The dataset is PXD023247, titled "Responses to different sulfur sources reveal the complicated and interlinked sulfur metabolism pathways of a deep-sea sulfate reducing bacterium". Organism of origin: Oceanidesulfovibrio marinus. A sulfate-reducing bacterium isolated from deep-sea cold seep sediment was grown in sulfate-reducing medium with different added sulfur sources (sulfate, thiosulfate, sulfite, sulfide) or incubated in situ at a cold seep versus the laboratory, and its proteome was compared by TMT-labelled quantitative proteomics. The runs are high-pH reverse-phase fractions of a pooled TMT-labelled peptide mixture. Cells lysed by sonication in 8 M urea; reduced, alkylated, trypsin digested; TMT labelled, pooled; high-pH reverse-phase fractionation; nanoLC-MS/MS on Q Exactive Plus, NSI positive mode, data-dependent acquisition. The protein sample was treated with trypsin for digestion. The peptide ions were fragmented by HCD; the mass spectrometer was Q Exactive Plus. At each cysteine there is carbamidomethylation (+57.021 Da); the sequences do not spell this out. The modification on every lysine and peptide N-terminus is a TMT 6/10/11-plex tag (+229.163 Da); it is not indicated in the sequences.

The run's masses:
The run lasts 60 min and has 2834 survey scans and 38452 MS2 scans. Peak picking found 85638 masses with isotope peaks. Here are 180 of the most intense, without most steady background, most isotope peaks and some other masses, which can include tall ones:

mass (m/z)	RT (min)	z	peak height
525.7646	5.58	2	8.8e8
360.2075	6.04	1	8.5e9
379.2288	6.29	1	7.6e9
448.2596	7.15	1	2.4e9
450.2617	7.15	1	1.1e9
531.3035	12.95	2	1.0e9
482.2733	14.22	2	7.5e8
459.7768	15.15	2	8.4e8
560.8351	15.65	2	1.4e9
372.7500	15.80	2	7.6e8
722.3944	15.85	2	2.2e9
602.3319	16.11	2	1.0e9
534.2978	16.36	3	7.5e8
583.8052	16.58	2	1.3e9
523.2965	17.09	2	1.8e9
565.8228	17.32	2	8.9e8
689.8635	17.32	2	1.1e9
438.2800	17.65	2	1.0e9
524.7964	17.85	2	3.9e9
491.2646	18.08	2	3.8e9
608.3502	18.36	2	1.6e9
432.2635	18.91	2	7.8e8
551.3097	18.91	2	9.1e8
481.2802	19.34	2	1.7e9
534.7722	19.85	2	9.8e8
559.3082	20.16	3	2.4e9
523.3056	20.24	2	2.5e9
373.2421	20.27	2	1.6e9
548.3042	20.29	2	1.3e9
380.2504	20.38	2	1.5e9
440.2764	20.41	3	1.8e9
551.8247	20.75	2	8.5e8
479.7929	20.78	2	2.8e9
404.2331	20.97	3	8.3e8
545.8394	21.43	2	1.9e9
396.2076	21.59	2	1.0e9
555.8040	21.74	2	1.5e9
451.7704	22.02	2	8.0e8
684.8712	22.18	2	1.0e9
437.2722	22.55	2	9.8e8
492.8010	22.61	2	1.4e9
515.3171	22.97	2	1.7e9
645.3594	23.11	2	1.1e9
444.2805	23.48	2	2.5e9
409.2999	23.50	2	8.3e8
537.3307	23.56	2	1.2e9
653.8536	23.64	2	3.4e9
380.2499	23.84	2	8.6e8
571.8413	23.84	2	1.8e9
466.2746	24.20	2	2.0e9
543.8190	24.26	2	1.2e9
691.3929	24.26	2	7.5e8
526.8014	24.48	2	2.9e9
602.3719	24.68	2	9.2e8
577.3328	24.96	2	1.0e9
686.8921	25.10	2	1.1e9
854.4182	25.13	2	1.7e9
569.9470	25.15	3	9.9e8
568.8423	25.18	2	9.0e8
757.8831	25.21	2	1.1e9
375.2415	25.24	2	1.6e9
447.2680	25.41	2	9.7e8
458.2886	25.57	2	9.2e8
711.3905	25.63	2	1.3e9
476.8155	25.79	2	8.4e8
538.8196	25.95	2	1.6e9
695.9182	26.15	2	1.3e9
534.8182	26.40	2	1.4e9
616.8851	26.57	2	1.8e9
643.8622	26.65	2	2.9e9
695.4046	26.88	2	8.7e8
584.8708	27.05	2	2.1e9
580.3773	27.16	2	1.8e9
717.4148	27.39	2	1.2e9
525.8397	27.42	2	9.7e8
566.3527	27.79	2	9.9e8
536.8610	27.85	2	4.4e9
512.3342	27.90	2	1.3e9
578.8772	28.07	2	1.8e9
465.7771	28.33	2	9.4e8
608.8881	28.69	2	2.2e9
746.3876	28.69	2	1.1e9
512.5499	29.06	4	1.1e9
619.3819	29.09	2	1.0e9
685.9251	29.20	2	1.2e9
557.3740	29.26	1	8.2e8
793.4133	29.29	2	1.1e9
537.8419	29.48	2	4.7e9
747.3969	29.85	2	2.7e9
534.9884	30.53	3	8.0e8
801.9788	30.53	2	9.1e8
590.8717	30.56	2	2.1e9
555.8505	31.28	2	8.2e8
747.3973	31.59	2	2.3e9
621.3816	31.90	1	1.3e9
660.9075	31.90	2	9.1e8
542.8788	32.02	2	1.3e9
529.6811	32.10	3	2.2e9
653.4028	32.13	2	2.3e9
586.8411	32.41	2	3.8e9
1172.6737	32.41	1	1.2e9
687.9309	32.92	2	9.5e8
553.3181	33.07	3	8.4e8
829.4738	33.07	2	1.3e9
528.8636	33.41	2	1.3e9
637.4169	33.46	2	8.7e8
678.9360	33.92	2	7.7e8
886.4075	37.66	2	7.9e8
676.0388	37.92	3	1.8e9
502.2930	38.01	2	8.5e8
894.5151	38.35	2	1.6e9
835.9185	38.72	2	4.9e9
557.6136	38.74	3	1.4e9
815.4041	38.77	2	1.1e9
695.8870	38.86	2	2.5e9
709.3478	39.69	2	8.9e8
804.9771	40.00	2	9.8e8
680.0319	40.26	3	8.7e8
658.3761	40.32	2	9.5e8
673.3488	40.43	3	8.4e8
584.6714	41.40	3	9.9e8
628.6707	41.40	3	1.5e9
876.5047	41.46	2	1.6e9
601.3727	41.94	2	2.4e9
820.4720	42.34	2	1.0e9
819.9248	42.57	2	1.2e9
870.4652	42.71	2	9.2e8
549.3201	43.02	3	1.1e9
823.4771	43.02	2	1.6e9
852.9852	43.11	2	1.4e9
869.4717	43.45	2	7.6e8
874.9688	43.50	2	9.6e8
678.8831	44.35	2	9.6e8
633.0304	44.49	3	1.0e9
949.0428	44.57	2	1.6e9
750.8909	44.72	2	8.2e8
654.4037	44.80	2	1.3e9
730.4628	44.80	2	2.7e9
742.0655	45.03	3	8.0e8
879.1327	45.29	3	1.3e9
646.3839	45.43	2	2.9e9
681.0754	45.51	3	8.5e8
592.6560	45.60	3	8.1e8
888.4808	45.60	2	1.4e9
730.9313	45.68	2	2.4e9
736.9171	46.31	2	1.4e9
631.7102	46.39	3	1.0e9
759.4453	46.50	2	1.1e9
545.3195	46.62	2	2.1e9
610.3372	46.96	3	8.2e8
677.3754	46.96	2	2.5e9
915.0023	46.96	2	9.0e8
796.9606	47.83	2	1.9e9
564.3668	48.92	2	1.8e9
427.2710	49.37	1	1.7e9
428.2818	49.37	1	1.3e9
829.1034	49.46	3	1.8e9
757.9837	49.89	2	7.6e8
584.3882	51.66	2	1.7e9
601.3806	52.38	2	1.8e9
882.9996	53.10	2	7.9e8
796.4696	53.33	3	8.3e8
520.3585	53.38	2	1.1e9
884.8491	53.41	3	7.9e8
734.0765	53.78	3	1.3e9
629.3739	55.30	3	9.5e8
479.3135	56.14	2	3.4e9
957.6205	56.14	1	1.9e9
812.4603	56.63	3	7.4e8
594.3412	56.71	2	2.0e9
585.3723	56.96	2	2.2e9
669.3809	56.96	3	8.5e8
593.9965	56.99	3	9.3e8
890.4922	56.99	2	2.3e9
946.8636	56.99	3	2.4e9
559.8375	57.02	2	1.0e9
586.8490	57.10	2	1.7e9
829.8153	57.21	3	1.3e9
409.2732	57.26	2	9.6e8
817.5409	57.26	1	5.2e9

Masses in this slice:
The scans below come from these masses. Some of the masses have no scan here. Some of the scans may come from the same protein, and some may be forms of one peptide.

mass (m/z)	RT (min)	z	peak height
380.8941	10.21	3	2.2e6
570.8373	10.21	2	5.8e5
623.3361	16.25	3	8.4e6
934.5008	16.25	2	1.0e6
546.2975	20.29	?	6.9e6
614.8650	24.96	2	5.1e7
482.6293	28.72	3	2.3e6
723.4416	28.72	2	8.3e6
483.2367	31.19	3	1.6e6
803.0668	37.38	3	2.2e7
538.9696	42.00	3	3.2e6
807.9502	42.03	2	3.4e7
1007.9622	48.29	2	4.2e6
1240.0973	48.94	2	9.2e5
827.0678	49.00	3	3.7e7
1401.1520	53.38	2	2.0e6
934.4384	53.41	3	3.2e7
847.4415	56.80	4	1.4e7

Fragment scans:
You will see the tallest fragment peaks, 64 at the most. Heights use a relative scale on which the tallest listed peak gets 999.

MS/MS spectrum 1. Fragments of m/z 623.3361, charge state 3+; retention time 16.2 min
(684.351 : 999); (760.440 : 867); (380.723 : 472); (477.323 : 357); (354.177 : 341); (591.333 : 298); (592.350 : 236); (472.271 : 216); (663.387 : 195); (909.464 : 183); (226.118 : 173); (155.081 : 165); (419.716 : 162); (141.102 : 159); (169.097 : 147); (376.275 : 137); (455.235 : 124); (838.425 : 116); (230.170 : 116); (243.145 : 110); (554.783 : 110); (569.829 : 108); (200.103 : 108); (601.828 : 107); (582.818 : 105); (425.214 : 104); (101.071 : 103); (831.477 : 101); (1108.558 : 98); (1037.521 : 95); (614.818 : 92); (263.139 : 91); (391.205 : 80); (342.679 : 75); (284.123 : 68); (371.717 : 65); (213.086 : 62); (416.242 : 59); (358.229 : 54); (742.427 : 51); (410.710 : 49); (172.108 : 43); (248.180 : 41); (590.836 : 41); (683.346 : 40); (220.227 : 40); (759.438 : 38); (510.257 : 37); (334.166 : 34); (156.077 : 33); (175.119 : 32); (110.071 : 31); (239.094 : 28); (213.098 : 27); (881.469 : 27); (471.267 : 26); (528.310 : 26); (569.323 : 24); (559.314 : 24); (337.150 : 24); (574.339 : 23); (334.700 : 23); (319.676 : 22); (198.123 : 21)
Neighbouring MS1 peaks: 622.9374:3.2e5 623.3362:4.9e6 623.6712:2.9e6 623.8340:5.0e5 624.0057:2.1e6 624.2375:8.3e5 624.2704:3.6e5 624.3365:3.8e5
Explained peaks: 376.275 -> y1, 477.323 -> y2, 592.350 -> y3, 663.387 -> y4, 760.440 -> y5, 380.723 -> y5²⁺, 831.477 -> y6, 416.242 -> y6²⁺, 358.229 -> b1, 472.271 -> b2, 569.323 -> b3, 684.351 -> b4, 838.425 -> b6, 909.464 -> b7, 1037.521 -> b8, 1108.558 -> b9, 574.339 -> y3-H2O, 742.427 -> y5-H2O, 371.717 -> y5-H2O²⁺, 471.267 -> y7-H2O²⁺, 881.469 -> a7, 141.102 -> internal AP-CO, 155.081 -> internal PG, 169.097 -> internal AP, 172.108 -> internal AQ-CO, 200.103 -> internal AQ, 213.086 -> internal PD, 226.118 -> internal PGA, 284.123 -> internal PAD, 354.177 -> internal PGAQ, 425.214 -> internal PGAQA, 101.071 -> imm(Q), 230.170 -> cleaved tag
Suggested sequence: QNPDPGAQAPADTK
Est. probability: 0.99
Protein: Helix-turn-helix transcriptional regulator (E8L03_19705, A0ABX6NMZ7)

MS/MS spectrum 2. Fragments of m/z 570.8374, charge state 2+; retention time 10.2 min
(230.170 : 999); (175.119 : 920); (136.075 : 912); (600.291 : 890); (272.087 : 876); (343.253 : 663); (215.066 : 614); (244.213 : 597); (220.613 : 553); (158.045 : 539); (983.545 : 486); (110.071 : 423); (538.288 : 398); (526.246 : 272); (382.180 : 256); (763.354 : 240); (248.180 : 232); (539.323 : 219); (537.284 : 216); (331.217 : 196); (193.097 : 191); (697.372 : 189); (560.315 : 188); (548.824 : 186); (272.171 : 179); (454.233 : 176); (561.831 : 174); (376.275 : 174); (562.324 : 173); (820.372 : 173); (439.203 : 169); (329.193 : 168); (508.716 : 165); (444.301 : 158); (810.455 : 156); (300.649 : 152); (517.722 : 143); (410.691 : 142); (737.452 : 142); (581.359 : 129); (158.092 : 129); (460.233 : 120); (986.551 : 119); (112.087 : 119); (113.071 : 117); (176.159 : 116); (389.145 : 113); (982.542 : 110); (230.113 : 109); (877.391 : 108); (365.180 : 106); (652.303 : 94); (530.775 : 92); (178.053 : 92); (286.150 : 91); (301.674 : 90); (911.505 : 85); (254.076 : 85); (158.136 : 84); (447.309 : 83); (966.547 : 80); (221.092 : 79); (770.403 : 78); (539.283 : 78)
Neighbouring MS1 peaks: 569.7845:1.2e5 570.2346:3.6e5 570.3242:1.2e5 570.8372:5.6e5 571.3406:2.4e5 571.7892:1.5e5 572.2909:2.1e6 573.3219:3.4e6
Explained peaks: 175.119 -> y1, 560.315 -> y5, 697.372 -> y6, 810.455 -> y7, 331.217 -> b1, 444.301 -> b2, 581.359 -> b3, 737.452 -> b5, 966.547 -> b7, 158.092 -> y1-NH3, 286.150 -> y2-NH3, 561.831 -> parent-H2O²⁺, 562.324 -> parent-NH3²⁺, 110.071 -> imm(H), 112.087 -> imm(R-NH3), 230.170 -> cleaved tag
Suggested sequence: TLHGVTQR
Est. probability: 0.98
Protein: Uncharacterized protein (DQK91_17475, A0A6P1ZDL6)

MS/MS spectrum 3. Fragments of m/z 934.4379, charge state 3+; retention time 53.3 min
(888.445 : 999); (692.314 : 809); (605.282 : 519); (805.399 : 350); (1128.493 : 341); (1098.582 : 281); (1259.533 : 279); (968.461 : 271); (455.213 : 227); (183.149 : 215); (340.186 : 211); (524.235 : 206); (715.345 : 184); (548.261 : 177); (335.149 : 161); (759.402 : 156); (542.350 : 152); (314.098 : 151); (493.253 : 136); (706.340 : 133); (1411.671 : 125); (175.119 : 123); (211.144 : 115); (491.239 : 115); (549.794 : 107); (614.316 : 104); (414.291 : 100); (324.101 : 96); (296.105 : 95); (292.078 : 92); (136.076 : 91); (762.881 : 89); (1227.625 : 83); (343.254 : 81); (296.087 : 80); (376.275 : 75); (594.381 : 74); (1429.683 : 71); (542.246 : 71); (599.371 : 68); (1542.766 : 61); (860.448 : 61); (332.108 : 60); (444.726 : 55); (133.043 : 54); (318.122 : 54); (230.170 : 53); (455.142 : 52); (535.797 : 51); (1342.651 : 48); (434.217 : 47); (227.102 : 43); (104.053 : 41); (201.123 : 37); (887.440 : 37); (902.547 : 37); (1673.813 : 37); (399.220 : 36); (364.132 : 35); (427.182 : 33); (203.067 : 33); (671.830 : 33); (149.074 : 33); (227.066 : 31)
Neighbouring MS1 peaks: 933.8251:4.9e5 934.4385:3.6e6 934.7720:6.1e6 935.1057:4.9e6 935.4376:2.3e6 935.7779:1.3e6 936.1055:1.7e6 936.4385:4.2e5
Explained peaks: 175.119 -> y1, 335.149 -> y2, 434.217 -> y3, 491.239 -> y4, 548.261 -> y5, 605.282 -> y6, 692.314 -> y7, 805.399 -> y8, 968.461 -> y9, 1128.493 -> y10, 1259.533 -> y11, 343.254 -> b1, 414.291 -> b2, 542.350 -> b3, 599.371 -> b4, 759.402 -> b5, 888.445 -> b6, 1098.582 -> b8, 1227.625 -> b9, 1342.651 -> b10, 1429.683 -> b11, 1542.766 -> b12, 1673.813 -> b13, 318.122 -> y2-NH3, 1411.671 -> b11-H2O, 860.448 -> a6, 183.149 -> internal PI-CO, 201.123 -> internal SL, 203.067 -> internal DS, 211.144 -> internal PI, 227.102 -> internal EP, 292.078 -> internal MC, 296.105 -> internal CY-CO, 314.098 -> internal EDS-H2O, 324.101 -> internal CY, 332.108 -> internal EDS, 340.186 -> internal EPI, 455.142 -> internal MCY, 455.213 -> internal PIED, 542.246 -> internal PIEDS, 104.053 -> imm(M), 133.043 -> imm(C(cam)), 136.076 -> imm(Y), 230.170 -> cleaved tag
Suggested sequence: IAQGCEPIEDSLMCYISGGGVCR
Est. probability: 0.99
Protein: DUF47 family protein (DQK91_16095, A0A6P1ZH52)

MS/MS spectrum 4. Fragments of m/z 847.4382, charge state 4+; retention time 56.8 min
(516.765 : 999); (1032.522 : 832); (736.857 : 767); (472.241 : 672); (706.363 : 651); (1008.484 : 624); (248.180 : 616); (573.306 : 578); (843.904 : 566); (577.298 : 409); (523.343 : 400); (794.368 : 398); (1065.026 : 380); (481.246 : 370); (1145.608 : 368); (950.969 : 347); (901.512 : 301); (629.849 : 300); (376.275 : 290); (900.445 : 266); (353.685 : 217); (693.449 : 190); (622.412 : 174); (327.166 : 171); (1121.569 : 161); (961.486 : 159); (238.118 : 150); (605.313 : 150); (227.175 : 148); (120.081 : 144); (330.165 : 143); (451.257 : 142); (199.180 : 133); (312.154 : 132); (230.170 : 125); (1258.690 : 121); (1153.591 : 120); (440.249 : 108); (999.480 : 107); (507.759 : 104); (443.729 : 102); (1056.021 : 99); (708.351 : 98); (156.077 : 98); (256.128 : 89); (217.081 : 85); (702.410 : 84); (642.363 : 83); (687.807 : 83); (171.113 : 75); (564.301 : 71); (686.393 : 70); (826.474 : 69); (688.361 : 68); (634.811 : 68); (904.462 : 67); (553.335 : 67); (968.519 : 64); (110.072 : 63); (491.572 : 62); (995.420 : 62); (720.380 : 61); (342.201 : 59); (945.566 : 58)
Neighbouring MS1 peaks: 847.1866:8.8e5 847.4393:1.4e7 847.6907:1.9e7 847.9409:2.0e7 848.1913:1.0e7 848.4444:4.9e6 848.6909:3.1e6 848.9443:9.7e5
Explained peaks: 376.275 -> y1, 523.343 -> y2, 622.412 -> y3, 693.449 -> y4, 720.380 -> b4, 110.072 -> imm(H), 120.081 -> imm(F), 230.170 -> cleaved tag
Suggested sequence: EVFDM(+15.99)SGFDTIIPIHSCVDDAVAVFK
Est. probability: 0.60
Alternatives: anything else (0.40)
Protein: Anti-sigma factor antagonist (DQK91_04915, A0A6P1ZL02), if the peptide is right

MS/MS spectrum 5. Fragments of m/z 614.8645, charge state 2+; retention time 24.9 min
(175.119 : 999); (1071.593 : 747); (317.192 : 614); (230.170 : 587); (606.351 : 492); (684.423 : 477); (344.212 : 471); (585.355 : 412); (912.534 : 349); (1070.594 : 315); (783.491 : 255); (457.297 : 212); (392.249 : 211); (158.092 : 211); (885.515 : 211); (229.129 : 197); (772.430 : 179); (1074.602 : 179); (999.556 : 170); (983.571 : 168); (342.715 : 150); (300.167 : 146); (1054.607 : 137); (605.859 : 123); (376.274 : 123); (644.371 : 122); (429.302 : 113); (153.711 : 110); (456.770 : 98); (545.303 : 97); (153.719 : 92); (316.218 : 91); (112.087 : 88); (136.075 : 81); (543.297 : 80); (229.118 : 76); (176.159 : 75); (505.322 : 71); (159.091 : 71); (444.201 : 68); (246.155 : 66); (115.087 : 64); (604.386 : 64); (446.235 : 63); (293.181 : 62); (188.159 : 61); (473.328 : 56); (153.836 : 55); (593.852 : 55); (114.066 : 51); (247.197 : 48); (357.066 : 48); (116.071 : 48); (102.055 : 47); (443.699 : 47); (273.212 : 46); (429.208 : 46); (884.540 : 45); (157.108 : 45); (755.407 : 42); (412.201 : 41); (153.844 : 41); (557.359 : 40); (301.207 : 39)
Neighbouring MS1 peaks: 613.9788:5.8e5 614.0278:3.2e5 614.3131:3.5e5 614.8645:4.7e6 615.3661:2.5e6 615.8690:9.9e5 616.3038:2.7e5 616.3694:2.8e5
Explained peaks: 175.119 -> y1, 246.155 -> y2, 317.192 -> y3, 446.235 -> y4, 545.303 -> y5, 644.371 -> y6, 772.430 -> y7, 885.515 -> y8, 344.212 -> b1, 457.297 -> b2, 585.355 -> b3, 684.423 -> b4, 783.491 -> b5, 912.534 -> b6, 983.571 -> b7, 1054.607 -> b8, 157.108 -> y1-H2O, 158.092 -> y1-NH3, 229.129 -> y2-NH3, 300.167 -> y3-NH3, 429.208 -> y4-NH3, 755.407 -> y7-NH3, 316.218 -> a1, 429.302 -> a2, 557.359 -> a3, 884.540 -> a6, 605.859 -> parent-H2O²⁺, 606.351 -> parent-NH3²⁺, 229.118 -> internal VE, 102.055 -> imm(E), 112.087 -> imm(R-NH3), 230.170 -> cleaved tag
Suggested sequence: NLQVVEAAR
Est. probability: 0.99
Protein: Xanthine dehydrogenase family protein molybdopterin-binding subunit (E8L03_01730, A0ABX6NAW0)

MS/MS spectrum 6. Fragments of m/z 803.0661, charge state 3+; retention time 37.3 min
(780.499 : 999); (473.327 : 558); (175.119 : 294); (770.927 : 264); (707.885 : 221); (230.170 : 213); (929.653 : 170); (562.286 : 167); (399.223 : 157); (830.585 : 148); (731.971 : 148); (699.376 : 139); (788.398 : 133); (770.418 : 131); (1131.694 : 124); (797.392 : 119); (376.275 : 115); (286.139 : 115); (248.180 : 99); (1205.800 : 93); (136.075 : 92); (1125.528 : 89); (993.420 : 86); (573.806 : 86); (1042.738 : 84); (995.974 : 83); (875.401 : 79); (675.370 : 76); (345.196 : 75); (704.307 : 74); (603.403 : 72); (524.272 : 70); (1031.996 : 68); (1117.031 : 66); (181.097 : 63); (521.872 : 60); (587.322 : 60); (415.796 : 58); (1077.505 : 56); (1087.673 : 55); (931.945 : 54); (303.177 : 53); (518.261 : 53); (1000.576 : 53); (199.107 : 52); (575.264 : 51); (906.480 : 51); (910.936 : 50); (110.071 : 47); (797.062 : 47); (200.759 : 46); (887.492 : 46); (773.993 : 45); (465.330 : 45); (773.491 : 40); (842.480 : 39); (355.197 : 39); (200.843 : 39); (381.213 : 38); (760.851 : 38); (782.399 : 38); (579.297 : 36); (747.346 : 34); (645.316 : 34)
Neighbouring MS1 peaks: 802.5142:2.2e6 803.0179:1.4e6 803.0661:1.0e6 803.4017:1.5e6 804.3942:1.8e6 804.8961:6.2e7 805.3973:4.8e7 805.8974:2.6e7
Explained peaks: 175.119 -> y1, 887.492 -> y7, 1000.576 -> y8, 707.885 -> y11²⁺, 910.936 -> y14²⁺, 1031.996 -> y16²⁺, 345.196 -> b1, 587.322 -> b3, 747.346 -> b4, 993.420 -> b6, 575.264 -> b7²⁺, 704.307 -> b9²⁺, 760.851 -> b10²⁺, 875.401 -> b12²⁺, 931.945 -> b13²⁺, 995.974 -> b14²⁺, 1117.031 -> b16²⁺, 699.376 -> y11-NH3²⁺, 797.062 -> parent-H2O³⁺, 797.392 -> parent-NH3³⁺, 230.170 -> cleaved tag
Suggested sequence: DIECMDREELTQLQLER
Est. probability: 0.99
Protein: Phenylacetate-coenzyme A ligase (E8L03_09840, A0ABX6NHX0)

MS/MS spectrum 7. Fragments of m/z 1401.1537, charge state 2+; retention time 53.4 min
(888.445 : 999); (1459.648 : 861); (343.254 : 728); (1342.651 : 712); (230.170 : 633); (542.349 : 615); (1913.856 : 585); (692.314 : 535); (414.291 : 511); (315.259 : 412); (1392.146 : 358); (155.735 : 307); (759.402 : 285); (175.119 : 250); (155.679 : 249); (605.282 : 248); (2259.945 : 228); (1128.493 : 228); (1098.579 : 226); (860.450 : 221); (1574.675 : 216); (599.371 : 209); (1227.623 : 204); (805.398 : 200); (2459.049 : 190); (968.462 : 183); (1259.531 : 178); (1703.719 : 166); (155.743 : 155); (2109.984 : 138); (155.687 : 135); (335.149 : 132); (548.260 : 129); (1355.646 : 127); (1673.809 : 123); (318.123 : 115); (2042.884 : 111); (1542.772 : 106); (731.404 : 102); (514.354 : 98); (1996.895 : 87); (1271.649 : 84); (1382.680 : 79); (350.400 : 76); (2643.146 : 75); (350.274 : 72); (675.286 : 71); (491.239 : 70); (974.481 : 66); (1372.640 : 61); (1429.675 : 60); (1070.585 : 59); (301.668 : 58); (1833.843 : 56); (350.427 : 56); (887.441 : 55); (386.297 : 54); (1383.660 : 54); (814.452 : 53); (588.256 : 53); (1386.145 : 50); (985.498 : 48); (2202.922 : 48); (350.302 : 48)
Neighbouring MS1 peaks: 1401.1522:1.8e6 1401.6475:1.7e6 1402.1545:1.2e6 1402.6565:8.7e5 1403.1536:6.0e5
The same neutral mass as scan 3, at another charge and at about the same time. The peaks in common include that scan's y4, y5, y6, y7, y8, y9, y10 and y11.
Explained peaks: 175.119 -> y1, 335.149 -> y2, 491.239 -> y4, 548.260 -> y5, 605.282 -> y6, 692.314 -> y7, 805.398 -> y8, 968.462 -> y9, 1128.493 -> y10, 1259.531 -> y11, 1459.648 -> y13, 1574.675 -> y14, 1703.719 -> y15, 1913.856 -> y17, 2042.884 -> y18, 2202.922 -> y19, 2259.945 -> y20, 2459.049 -> y22, 343.254 -> b1, 414.291 -> b2, 542.349 -> b3, 599.371 -> b4, 759.402 -> b5, 888.445 -> b6, 985.498 -> b7, 1098.579 -> b8, 1227.623 -> b9, 1342.651 -> b10, 1429.675 -> b11, 1542.772 -> b12, 1673.809 -> b13, 1833.843 -> b14, 1996.895 -> b15, 2109.984 -> b16, 318.123 -> y2-NH3, 588.256 -> y6-NH3, 675.286 -> y7-NH3, 315.259 -> a1, 386.297 -> a2, 514.354 -> a3, 731.404 -> a5, 860.450 -> a6, 1070.585 -> a8, 1392.146 -> parent-H2O²⁺, 230.170 -> cleaved tag
Suggested sequence: IAQGCEPIEDSLMCYISGGGVCR
Est. probability: 0.99
Protein: DUF47 family protein (DQK91_16095, A0A6P1ZH52)

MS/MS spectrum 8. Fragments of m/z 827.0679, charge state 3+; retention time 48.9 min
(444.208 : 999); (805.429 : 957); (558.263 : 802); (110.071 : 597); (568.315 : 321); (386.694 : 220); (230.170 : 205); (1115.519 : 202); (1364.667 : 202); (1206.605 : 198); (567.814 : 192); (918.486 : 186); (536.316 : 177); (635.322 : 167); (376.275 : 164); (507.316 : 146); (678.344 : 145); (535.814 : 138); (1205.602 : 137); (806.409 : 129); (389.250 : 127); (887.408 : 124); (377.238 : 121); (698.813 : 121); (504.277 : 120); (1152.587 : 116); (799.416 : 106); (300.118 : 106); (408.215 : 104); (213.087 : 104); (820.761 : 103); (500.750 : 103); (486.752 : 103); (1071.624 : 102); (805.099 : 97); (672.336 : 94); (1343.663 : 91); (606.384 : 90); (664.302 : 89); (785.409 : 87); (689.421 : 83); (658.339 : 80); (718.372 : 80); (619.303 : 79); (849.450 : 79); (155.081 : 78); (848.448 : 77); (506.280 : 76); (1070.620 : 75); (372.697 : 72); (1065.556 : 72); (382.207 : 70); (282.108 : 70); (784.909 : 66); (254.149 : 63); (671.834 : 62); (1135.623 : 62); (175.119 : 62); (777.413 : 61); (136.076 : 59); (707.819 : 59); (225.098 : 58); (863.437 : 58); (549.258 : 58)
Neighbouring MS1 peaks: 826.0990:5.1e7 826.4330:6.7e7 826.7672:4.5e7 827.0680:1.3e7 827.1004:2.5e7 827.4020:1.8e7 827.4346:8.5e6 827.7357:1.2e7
Explained peaks: 175.119 -> y1, 389.250 -> y3, 504.277 -> y4, 619.303 -> y5, 718.372 -> y6, 918.486 -> y8, 1065.556 -> y9, 1152.587 -> y10, 1364.667 -> y12, 377.238 -> b1, 506.280 -> b2, 635.322 -> b3, 386.694 -> b4²⁺, 887.408 -> b5, 444.208 -> b5²⁺, 500.750 -> b6²⁺, 1115.519 -> b7, 558.263 -> b7²⁺, 664.302 -> b9²⁺, 707.819 -> b10²⁺, 549.258 -> b7-H2O²⁺, 698.813 -> b10-H2O²⁺, 213.087 -> internal DP, 282.108 -> internal PDS-H2O, 300.118 -> internal PDS, 110.071 -> imm(H), 230.170 -> cleaved tag
Suggested sequence: FEEHDIDPDSFLSVDDLTR
Est. probability: 0.99
Protein: Phenylacetate-coenzyme A ligase (E8L03_09840, A0ABX6NHX0)
Likely co-fragmented peptide: FWDVALEDHPGVQM(+15.99)VMK (3+), giving 376.275 -> y1, 507.316 -> y2, 606.384 -> y3, 678.344 -> b3, 777.413 -> b4, 848.448 -> b5, 1205.602 -> b8

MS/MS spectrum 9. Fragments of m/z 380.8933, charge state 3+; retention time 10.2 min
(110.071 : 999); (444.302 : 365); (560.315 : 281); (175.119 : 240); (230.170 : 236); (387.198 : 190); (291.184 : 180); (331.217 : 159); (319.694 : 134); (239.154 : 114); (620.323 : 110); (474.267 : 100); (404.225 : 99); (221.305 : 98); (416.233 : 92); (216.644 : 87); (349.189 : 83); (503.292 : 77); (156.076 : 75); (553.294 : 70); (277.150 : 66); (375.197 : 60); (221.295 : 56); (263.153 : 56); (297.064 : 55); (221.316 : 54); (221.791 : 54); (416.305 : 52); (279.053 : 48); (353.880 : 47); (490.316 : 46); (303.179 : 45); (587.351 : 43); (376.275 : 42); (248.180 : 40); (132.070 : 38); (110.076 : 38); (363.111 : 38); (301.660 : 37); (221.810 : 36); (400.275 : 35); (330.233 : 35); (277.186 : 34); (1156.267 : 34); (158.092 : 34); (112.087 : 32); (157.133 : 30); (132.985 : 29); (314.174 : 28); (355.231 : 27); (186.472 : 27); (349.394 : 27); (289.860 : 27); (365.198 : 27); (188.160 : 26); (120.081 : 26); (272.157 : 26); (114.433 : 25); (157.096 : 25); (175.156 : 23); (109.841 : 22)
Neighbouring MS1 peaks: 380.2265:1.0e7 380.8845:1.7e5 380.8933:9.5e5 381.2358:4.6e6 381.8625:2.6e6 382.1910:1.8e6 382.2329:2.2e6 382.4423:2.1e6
The same neutral mass as scan 2, at another charge and at about the same time. The peaks in common include scan 2's b1, b2, y1 and y5.
Explained peaks: 175.119 -> y1, 303.179 -> y2, 404.225 -> y3, 503.292 -> y4, 560.315 -> y5, 349.189 -> y6²⁺, 331.217 -> b1, 444.302 -> b2, 291.184 -> b3²⁺, 319.694 -> b4²⁺, 158.092 -> y1-NH3, 387.198 -> y3-NH3, 416.305 -> a2, 157.096 -> internal GV, 110.071 -> imm(H), 112.087 -> imm(R-NH3), 230.170 -> cleaved tag
Suggested sequence: TLHGVTQR
Est. probability: 0.99
Protein: Uncharacterized protein (DQK91_17475, A0A6P1ZDL6)

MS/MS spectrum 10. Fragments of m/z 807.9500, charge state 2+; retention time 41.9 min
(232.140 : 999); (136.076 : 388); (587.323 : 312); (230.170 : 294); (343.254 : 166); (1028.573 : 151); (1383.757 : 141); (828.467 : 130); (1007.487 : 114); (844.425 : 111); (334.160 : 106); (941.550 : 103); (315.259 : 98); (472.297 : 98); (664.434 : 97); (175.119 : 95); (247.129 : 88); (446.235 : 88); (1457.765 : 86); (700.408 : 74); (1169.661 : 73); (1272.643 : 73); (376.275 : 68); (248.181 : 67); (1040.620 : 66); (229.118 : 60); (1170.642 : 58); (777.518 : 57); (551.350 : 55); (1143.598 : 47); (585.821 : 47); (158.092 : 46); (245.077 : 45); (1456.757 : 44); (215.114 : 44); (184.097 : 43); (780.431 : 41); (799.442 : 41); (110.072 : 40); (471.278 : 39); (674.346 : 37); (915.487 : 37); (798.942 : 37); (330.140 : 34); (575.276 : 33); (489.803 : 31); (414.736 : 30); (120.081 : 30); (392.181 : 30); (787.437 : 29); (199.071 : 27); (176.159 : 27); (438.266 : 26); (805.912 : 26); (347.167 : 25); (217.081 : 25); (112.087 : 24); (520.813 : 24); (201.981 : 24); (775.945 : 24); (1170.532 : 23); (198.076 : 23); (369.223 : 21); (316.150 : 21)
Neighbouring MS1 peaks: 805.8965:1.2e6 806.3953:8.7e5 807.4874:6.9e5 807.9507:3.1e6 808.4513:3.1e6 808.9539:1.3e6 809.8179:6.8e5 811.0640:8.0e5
Explained peaks: 175.119 -> y1, 232.140 -> y2, 347.167 -> y3, 446.235 -> y4, 575.276 -> y5, 674.346 -> y6, 787.437 -> y7, 915.487 -> y8, 1028.573 -> y9, 1143.598 -> y10, 1272.643 -> y11, 343.254 -> b1, 472.297 -> b2, 587.323 -> b3, 700.408 -> b4, 828.467 -> b5, 941.550 -> b6, 1040.620 -> b7, 1169.661 -> b8, 1383.757 -> b10, 158.092 -> y1-NH3, 215.114 -> y2-NH3, 330.140 -> y3-NH3, 315.259 -> a1, 798.942 -> parent-H2O²⁺, 799.442 -> parent-NH3²⁺, 217.081 -> internal ED-CO, 229.118 -> internal DI, 245.077 -> internal ED, 112.087 -> imm(R-NH3), 230.170 -> cleaved tag
Suggested sequence: IEDIQIVEVDGR
Est. probability: 0.99
Protein: Anti-sigma factor antagonist (DQK91_04915, A0A6P1ZL02)

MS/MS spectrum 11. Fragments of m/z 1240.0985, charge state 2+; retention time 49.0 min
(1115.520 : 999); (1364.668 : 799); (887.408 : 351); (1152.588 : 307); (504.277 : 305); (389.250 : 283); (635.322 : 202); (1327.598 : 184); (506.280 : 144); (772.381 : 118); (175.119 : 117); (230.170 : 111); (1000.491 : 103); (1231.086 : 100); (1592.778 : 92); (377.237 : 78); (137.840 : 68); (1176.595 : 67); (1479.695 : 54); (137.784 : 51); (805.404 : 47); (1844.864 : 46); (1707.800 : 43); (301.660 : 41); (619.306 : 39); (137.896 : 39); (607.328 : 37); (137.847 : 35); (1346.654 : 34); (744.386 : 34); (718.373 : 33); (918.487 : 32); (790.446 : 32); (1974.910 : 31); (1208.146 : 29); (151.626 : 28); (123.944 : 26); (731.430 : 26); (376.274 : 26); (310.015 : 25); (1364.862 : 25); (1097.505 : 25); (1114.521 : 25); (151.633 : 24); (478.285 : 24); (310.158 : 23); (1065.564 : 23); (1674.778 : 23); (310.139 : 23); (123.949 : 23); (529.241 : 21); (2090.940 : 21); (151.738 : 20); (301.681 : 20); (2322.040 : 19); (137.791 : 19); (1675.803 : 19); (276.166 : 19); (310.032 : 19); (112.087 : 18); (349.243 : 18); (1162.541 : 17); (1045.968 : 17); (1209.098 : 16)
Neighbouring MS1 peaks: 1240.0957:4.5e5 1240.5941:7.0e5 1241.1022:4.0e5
Same neutral mass as scan 8, at another charge and at about the same time. The peaks in common include scan 8's y3, y4, y5, y6, y8, y9, y10 and y12.
Explained peaks: 175.119 -> y1, 276.166 -> y2, 389.250 -> y3, 504.277 -> y4, 619.306 -> y5, 718.373 -> y6, 805.404 -> y7, 918.487 -> y8, 1065.564 -> y9, 1152.588 -> y10, 1364.668 -> y12, 1479.695 -> y13, 1592.778 -> y14, 1707.800 -> y15, 1844.864 -> y16, 377.237 -> b1, 506.280 -> b2, 635.322 -> b3, 772.381 -> b4, 887.408 -> b5, 1000.491 -> b6, 1115.520 -> b7, 1327.598 -> b9, 1674.778 -> b12, 2090.940 -> b16, 1045.968 -> b16²⁺, 1346.654 -> y12-H2O, 1097.505 -> b7-H2O, 349.243 -> a1, 478.285 -> a2, 607.328 -> a3, 744.386 -> a4, 1231.086 -> parent-H2O²⁺, 112.087 -> imm(R-NH3), 230.170 -> cleaved tag
Suggested sequence: FEEHDIDPDSFLSVDDLTR
Est. probability: 0.99
Protein: Phenylacetate-coenzyme A ligase (E8L03_09840, A0ABX6NHX0)

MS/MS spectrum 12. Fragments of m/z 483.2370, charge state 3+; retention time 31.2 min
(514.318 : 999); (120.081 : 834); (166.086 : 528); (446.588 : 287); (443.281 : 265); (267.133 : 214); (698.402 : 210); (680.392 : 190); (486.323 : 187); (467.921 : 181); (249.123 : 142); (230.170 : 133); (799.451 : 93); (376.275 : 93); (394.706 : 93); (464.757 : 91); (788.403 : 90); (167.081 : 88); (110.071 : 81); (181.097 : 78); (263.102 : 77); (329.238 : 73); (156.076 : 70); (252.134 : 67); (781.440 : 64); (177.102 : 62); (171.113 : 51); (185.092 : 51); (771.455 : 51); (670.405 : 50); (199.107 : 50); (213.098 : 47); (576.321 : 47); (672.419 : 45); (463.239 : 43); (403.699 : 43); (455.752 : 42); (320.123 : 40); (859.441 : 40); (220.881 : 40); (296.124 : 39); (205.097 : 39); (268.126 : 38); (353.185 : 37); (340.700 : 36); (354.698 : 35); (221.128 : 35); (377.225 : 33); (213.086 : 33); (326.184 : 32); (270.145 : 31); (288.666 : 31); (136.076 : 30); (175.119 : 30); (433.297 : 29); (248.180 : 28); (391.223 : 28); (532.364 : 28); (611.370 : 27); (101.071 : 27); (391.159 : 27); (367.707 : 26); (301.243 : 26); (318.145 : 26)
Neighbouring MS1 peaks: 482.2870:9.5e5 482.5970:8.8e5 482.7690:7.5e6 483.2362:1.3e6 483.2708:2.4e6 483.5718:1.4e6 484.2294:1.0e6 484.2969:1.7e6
Explained peaks: no assignments
Suggested sequence: none found

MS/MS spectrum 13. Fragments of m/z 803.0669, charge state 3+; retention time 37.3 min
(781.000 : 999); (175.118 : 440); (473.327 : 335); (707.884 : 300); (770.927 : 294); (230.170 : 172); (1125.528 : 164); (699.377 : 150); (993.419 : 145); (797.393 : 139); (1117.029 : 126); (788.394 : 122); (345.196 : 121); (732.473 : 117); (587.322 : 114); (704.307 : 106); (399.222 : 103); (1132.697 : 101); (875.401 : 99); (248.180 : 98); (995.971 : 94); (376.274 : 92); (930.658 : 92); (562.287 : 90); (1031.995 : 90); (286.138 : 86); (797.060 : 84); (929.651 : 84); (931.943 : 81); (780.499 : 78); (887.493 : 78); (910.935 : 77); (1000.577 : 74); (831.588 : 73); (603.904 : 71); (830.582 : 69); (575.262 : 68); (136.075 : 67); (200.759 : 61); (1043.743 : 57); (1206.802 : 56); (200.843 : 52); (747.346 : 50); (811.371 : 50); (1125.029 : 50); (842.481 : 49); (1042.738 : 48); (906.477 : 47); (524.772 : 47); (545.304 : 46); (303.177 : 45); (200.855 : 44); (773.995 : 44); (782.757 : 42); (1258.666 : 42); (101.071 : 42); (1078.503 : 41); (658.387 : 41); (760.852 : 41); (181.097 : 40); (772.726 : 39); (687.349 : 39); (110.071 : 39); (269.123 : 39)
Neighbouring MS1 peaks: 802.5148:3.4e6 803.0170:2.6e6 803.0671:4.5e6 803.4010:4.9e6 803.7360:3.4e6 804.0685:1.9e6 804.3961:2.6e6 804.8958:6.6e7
The same precursor as scan 6 and at about the same time. Shared peaks include that scan's b14²⁺, b16²⁺, y1, y7, y8, y11²⁺, y14²⁺ and y16²⁺.
Explained peaks: 175.118 -> y1, 545.304 -> y4, 658.387 -> y5, 887.493 -> y7, 1000.577 -> y8, 1258.666 -> y10, 707.884 -> y11²⁺, 910.935 -> y14²⁺, 1031.995 -> y16²⁺, 345.196 -> b1, 587.322 -> b3, 747.346 -> b4, 993.419 -> b6, 575.262 -> b7²⁺, 704.307 -> b9²⁺, 760.852 -> b10²⁺, 811.371 -> b11²⁺, 875.401 -> b12²⁺, 931.943 -> b13²⁺, 995.971 -> b14²⁺, 1117.029 -> b16²⁺, 699.377 -> y11-NH3²⁺, 797.060 -> parent-H2O³⁺, 797.393 -> parent-NH3³⁺, 101.071 -> imm(Q), 230.170 -> cleaved tag
Suggested sequence: DIECMDREELTQLQLER
Est. probability: 0.99
Protein: Phenylacetate-coenzyme A ligase (E8L03_09840, A0ABX6NHX0)

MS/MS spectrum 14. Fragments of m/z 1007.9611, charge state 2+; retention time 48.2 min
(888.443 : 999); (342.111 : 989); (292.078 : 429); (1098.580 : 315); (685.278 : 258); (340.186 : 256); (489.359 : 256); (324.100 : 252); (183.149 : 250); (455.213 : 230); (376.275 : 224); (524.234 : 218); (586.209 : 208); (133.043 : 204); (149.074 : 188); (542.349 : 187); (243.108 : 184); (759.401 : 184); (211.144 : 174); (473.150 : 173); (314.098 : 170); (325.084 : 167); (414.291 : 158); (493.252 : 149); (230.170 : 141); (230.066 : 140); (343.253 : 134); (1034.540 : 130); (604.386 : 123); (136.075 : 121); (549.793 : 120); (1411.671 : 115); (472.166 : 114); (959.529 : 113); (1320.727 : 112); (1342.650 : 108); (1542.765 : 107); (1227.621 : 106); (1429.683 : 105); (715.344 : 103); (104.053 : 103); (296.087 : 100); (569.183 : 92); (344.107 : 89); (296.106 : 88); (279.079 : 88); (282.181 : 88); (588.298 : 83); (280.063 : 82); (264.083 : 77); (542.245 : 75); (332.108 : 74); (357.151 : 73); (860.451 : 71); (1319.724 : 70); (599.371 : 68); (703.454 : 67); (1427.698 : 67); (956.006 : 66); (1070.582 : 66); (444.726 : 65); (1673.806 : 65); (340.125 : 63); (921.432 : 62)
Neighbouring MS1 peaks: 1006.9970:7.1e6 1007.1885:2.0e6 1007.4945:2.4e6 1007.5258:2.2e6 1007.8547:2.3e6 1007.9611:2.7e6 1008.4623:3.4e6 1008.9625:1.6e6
Against scan 3, the neutral mass is about 786.38 Da lighter. Shared peaks include that scan's b5, b6, b8, b9, b10, b11, b12 and b13. Shifted by that mass: scan 3's y10 to 342.111 (y2 here), y11 to 473.150 (y3 here).
Explained peaks: 342.111 -> y2, 473.150 -> y3, 343.253 -> b1, 414.291 -> b2, 542.349 -> b3, 599.371 -> b4, 759.401 -> b5, 888.443 -> b6, 1098.580 -> b8, 1227.621 -> b9, 1342.650 -> b10, 1429.683 -> b11, 1542.765 -> b12, 1673.806 -> b13, 324.100 -> y2-H2O, 1411.671 -> b11-H2O, 860.451 -> a6, 1070.582 -> a8, 314.098 -> internal EDS-H2O, 332.108 -> internal EDS, 340.186 -> internal EPI, 455.213 -> internal PIED, 542.245 -> internal PIEDS, 104.053 -> imm(M), 133.043 -> imm(C(cam)), 136.075 -> imm(Y), 230.170 -> cleaved tag
Suggested sequence: IAQGCEPIEDSLMCY
Est. probability: 0.99
Protein: DUF47 family protein (DQK91_16095, A0A6P1ZH52)

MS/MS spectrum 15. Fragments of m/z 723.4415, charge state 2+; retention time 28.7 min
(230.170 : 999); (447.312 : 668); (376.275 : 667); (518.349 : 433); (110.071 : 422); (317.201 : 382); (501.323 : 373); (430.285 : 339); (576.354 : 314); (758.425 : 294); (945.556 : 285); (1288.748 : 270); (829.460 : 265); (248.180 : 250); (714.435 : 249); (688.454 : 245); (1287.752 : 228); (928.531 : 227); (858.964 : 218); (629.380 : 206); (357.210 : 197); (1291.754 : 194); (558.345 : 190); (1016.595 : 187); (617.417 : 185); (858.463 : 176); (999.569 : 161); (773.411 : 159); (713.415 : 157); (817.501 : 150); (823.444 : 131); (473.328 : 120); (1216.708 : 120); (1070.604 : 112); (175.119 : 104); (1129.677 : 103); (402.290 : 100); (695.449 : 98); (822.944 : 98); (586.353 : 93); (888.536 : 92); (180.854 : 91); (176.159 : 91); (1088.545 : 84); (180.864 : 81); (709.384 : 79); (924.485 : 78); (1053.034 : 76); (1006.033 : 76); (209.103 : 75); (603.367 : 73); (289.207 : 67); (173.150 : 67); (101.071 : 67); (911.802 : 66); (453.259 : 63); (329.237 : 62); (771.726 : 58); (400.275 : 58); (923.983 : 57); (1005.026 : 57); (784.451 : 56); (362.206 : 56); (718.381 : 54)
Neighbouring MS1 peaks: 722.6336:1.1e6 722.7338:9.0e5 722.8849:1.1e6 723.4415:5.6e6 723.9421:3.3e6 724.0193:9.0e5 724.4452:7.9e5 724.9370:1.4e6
Explained peaks: 376.275 -> y1, 447.312 -> y2, 518.349 -> y3, 617.417 -> y4, 688.454 -> y5, 817.501 -> y6, 888.536 -> y7, 945.556 -> y8, 1016.595 -> y9, 1129.677 -> y10, 317.201 -> b1, 430.285 -> b2, 501.323 -> b3, 558.345 -> b4, 629.380 -> b5, 758.425 -> b6, 829.460 -> b7, 928.531 -> b8, 999.569 -> b9, 1070.604 -> b10, 289.207 -> a1, 402.290 -> a2, 473.328 -> a3, 714.435 -> parent-H2O²⁺, 230.170 -> cleaved tag
Suggested sequence: SLAGAEAVAAK
Est. probability: 0.99
Protein: Helix-turn-helix transcriptional regulator (E8L03_19705, A0ABX6NMZ7)

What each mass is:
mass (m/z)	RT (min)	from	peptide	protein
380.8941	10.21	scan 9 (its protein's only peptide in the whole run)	TLHGVTQR	Uncharacterized protein (A0A6P1ZDL6) (rests on one peptide)
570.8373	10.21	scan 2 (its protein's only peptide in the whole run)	TLHGVTQR	Uncharacterized protein (A0A6P1ZDL6) (rests on one peptide)
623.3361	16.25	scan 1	QNPDPGAQAPADTK	Helix-turn-helix transcriptional regulator (A0ABX6NMZ7)
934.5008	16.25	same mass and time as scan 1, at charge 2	QNPDPGAQAPADTK	Helix-turn-helix transcriptional regulator (A0ABX6NMZ7)
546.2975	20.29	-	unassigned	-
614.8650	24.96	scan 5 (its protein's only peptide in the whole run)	NLQVVEAAR	Xanthine dehydrogenase family protein molybdopterin-binding subunit (A0ABX6NAW0) (rests on one peptide)
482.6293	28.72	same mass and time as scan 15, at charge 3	SLAGAEAVAAK	Helix-turn-helix transcriptional regulator (A0ABX6NMZ7)
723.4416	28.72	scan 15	SLAGAEAVAAK	Helix-turn-helix transcriptional regulator (A0ABX6NMZ7)
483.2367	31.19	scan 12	unassigned	-
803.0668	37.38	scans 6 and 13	DIECMDREELTQLQLER	Phenylacetate-coenzyme A ligase (A0ABX6NHX0)
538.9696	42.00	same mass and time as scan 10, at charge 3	IEDIQIVEVDGR	Anti-sigma factor antagonist (A0A6P1ZL02)
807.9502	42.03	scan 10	IEDIQIVEVDGR	Anti-sigma factor antagonist (A0A6P1ZL02)
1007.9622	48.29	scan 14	IAQGCEPIEDSLMCY	DUF47 family protein (A0A6P1ZH52)
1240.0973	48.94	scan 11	FEEHDIDPDSFLSVDDLTR	Phenylacetate-coenzyme A ligase (A0ABX6NHX0)
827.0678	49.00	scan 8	FEEHDIDPDSFLSVDDLTR	Phenylacetate-coenzyme A ligase (A0ABX6NHX0)
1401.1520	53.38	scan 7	IAQGCEPIEDSLMCYISGGGVCR	DUF47 family protein (A0A6P1ZH52)
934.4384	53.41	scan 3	IAQGCEPIEDSLMCYISGGGVCR	DUF47 family protein (A0A6P1ZH52)
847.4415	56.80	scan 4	EVFDM(+15.99)SGFDTIIPIHSCVDDAVAVFK (uncertain)	Anti-sigma factor antagonist (A0A6P1ZL02), if the peptide is right

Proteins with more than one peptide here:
- Scans 1 and 15: 2 peptides of Helix-turn-helix transcriptional regulator (E8L03_19705, A0ABX6NMZ7). These scans cover residues 7-20 and 210-220 of its 223 residues.
- Scans 3, 7 and 14: 2 peptides of DUF47 family protein (DQK91_16095, A0A6P1ZH52). These scans cover residues 27-49 of its 225 residues.
- Scans 6, 8, 11 and 13: 2 peptides of Phenylacetate-coenzyme A ligase (E8L03_09840, A0ABX6NHX0). These scans cover residues 6-22 and 41-59 of its 433 residues.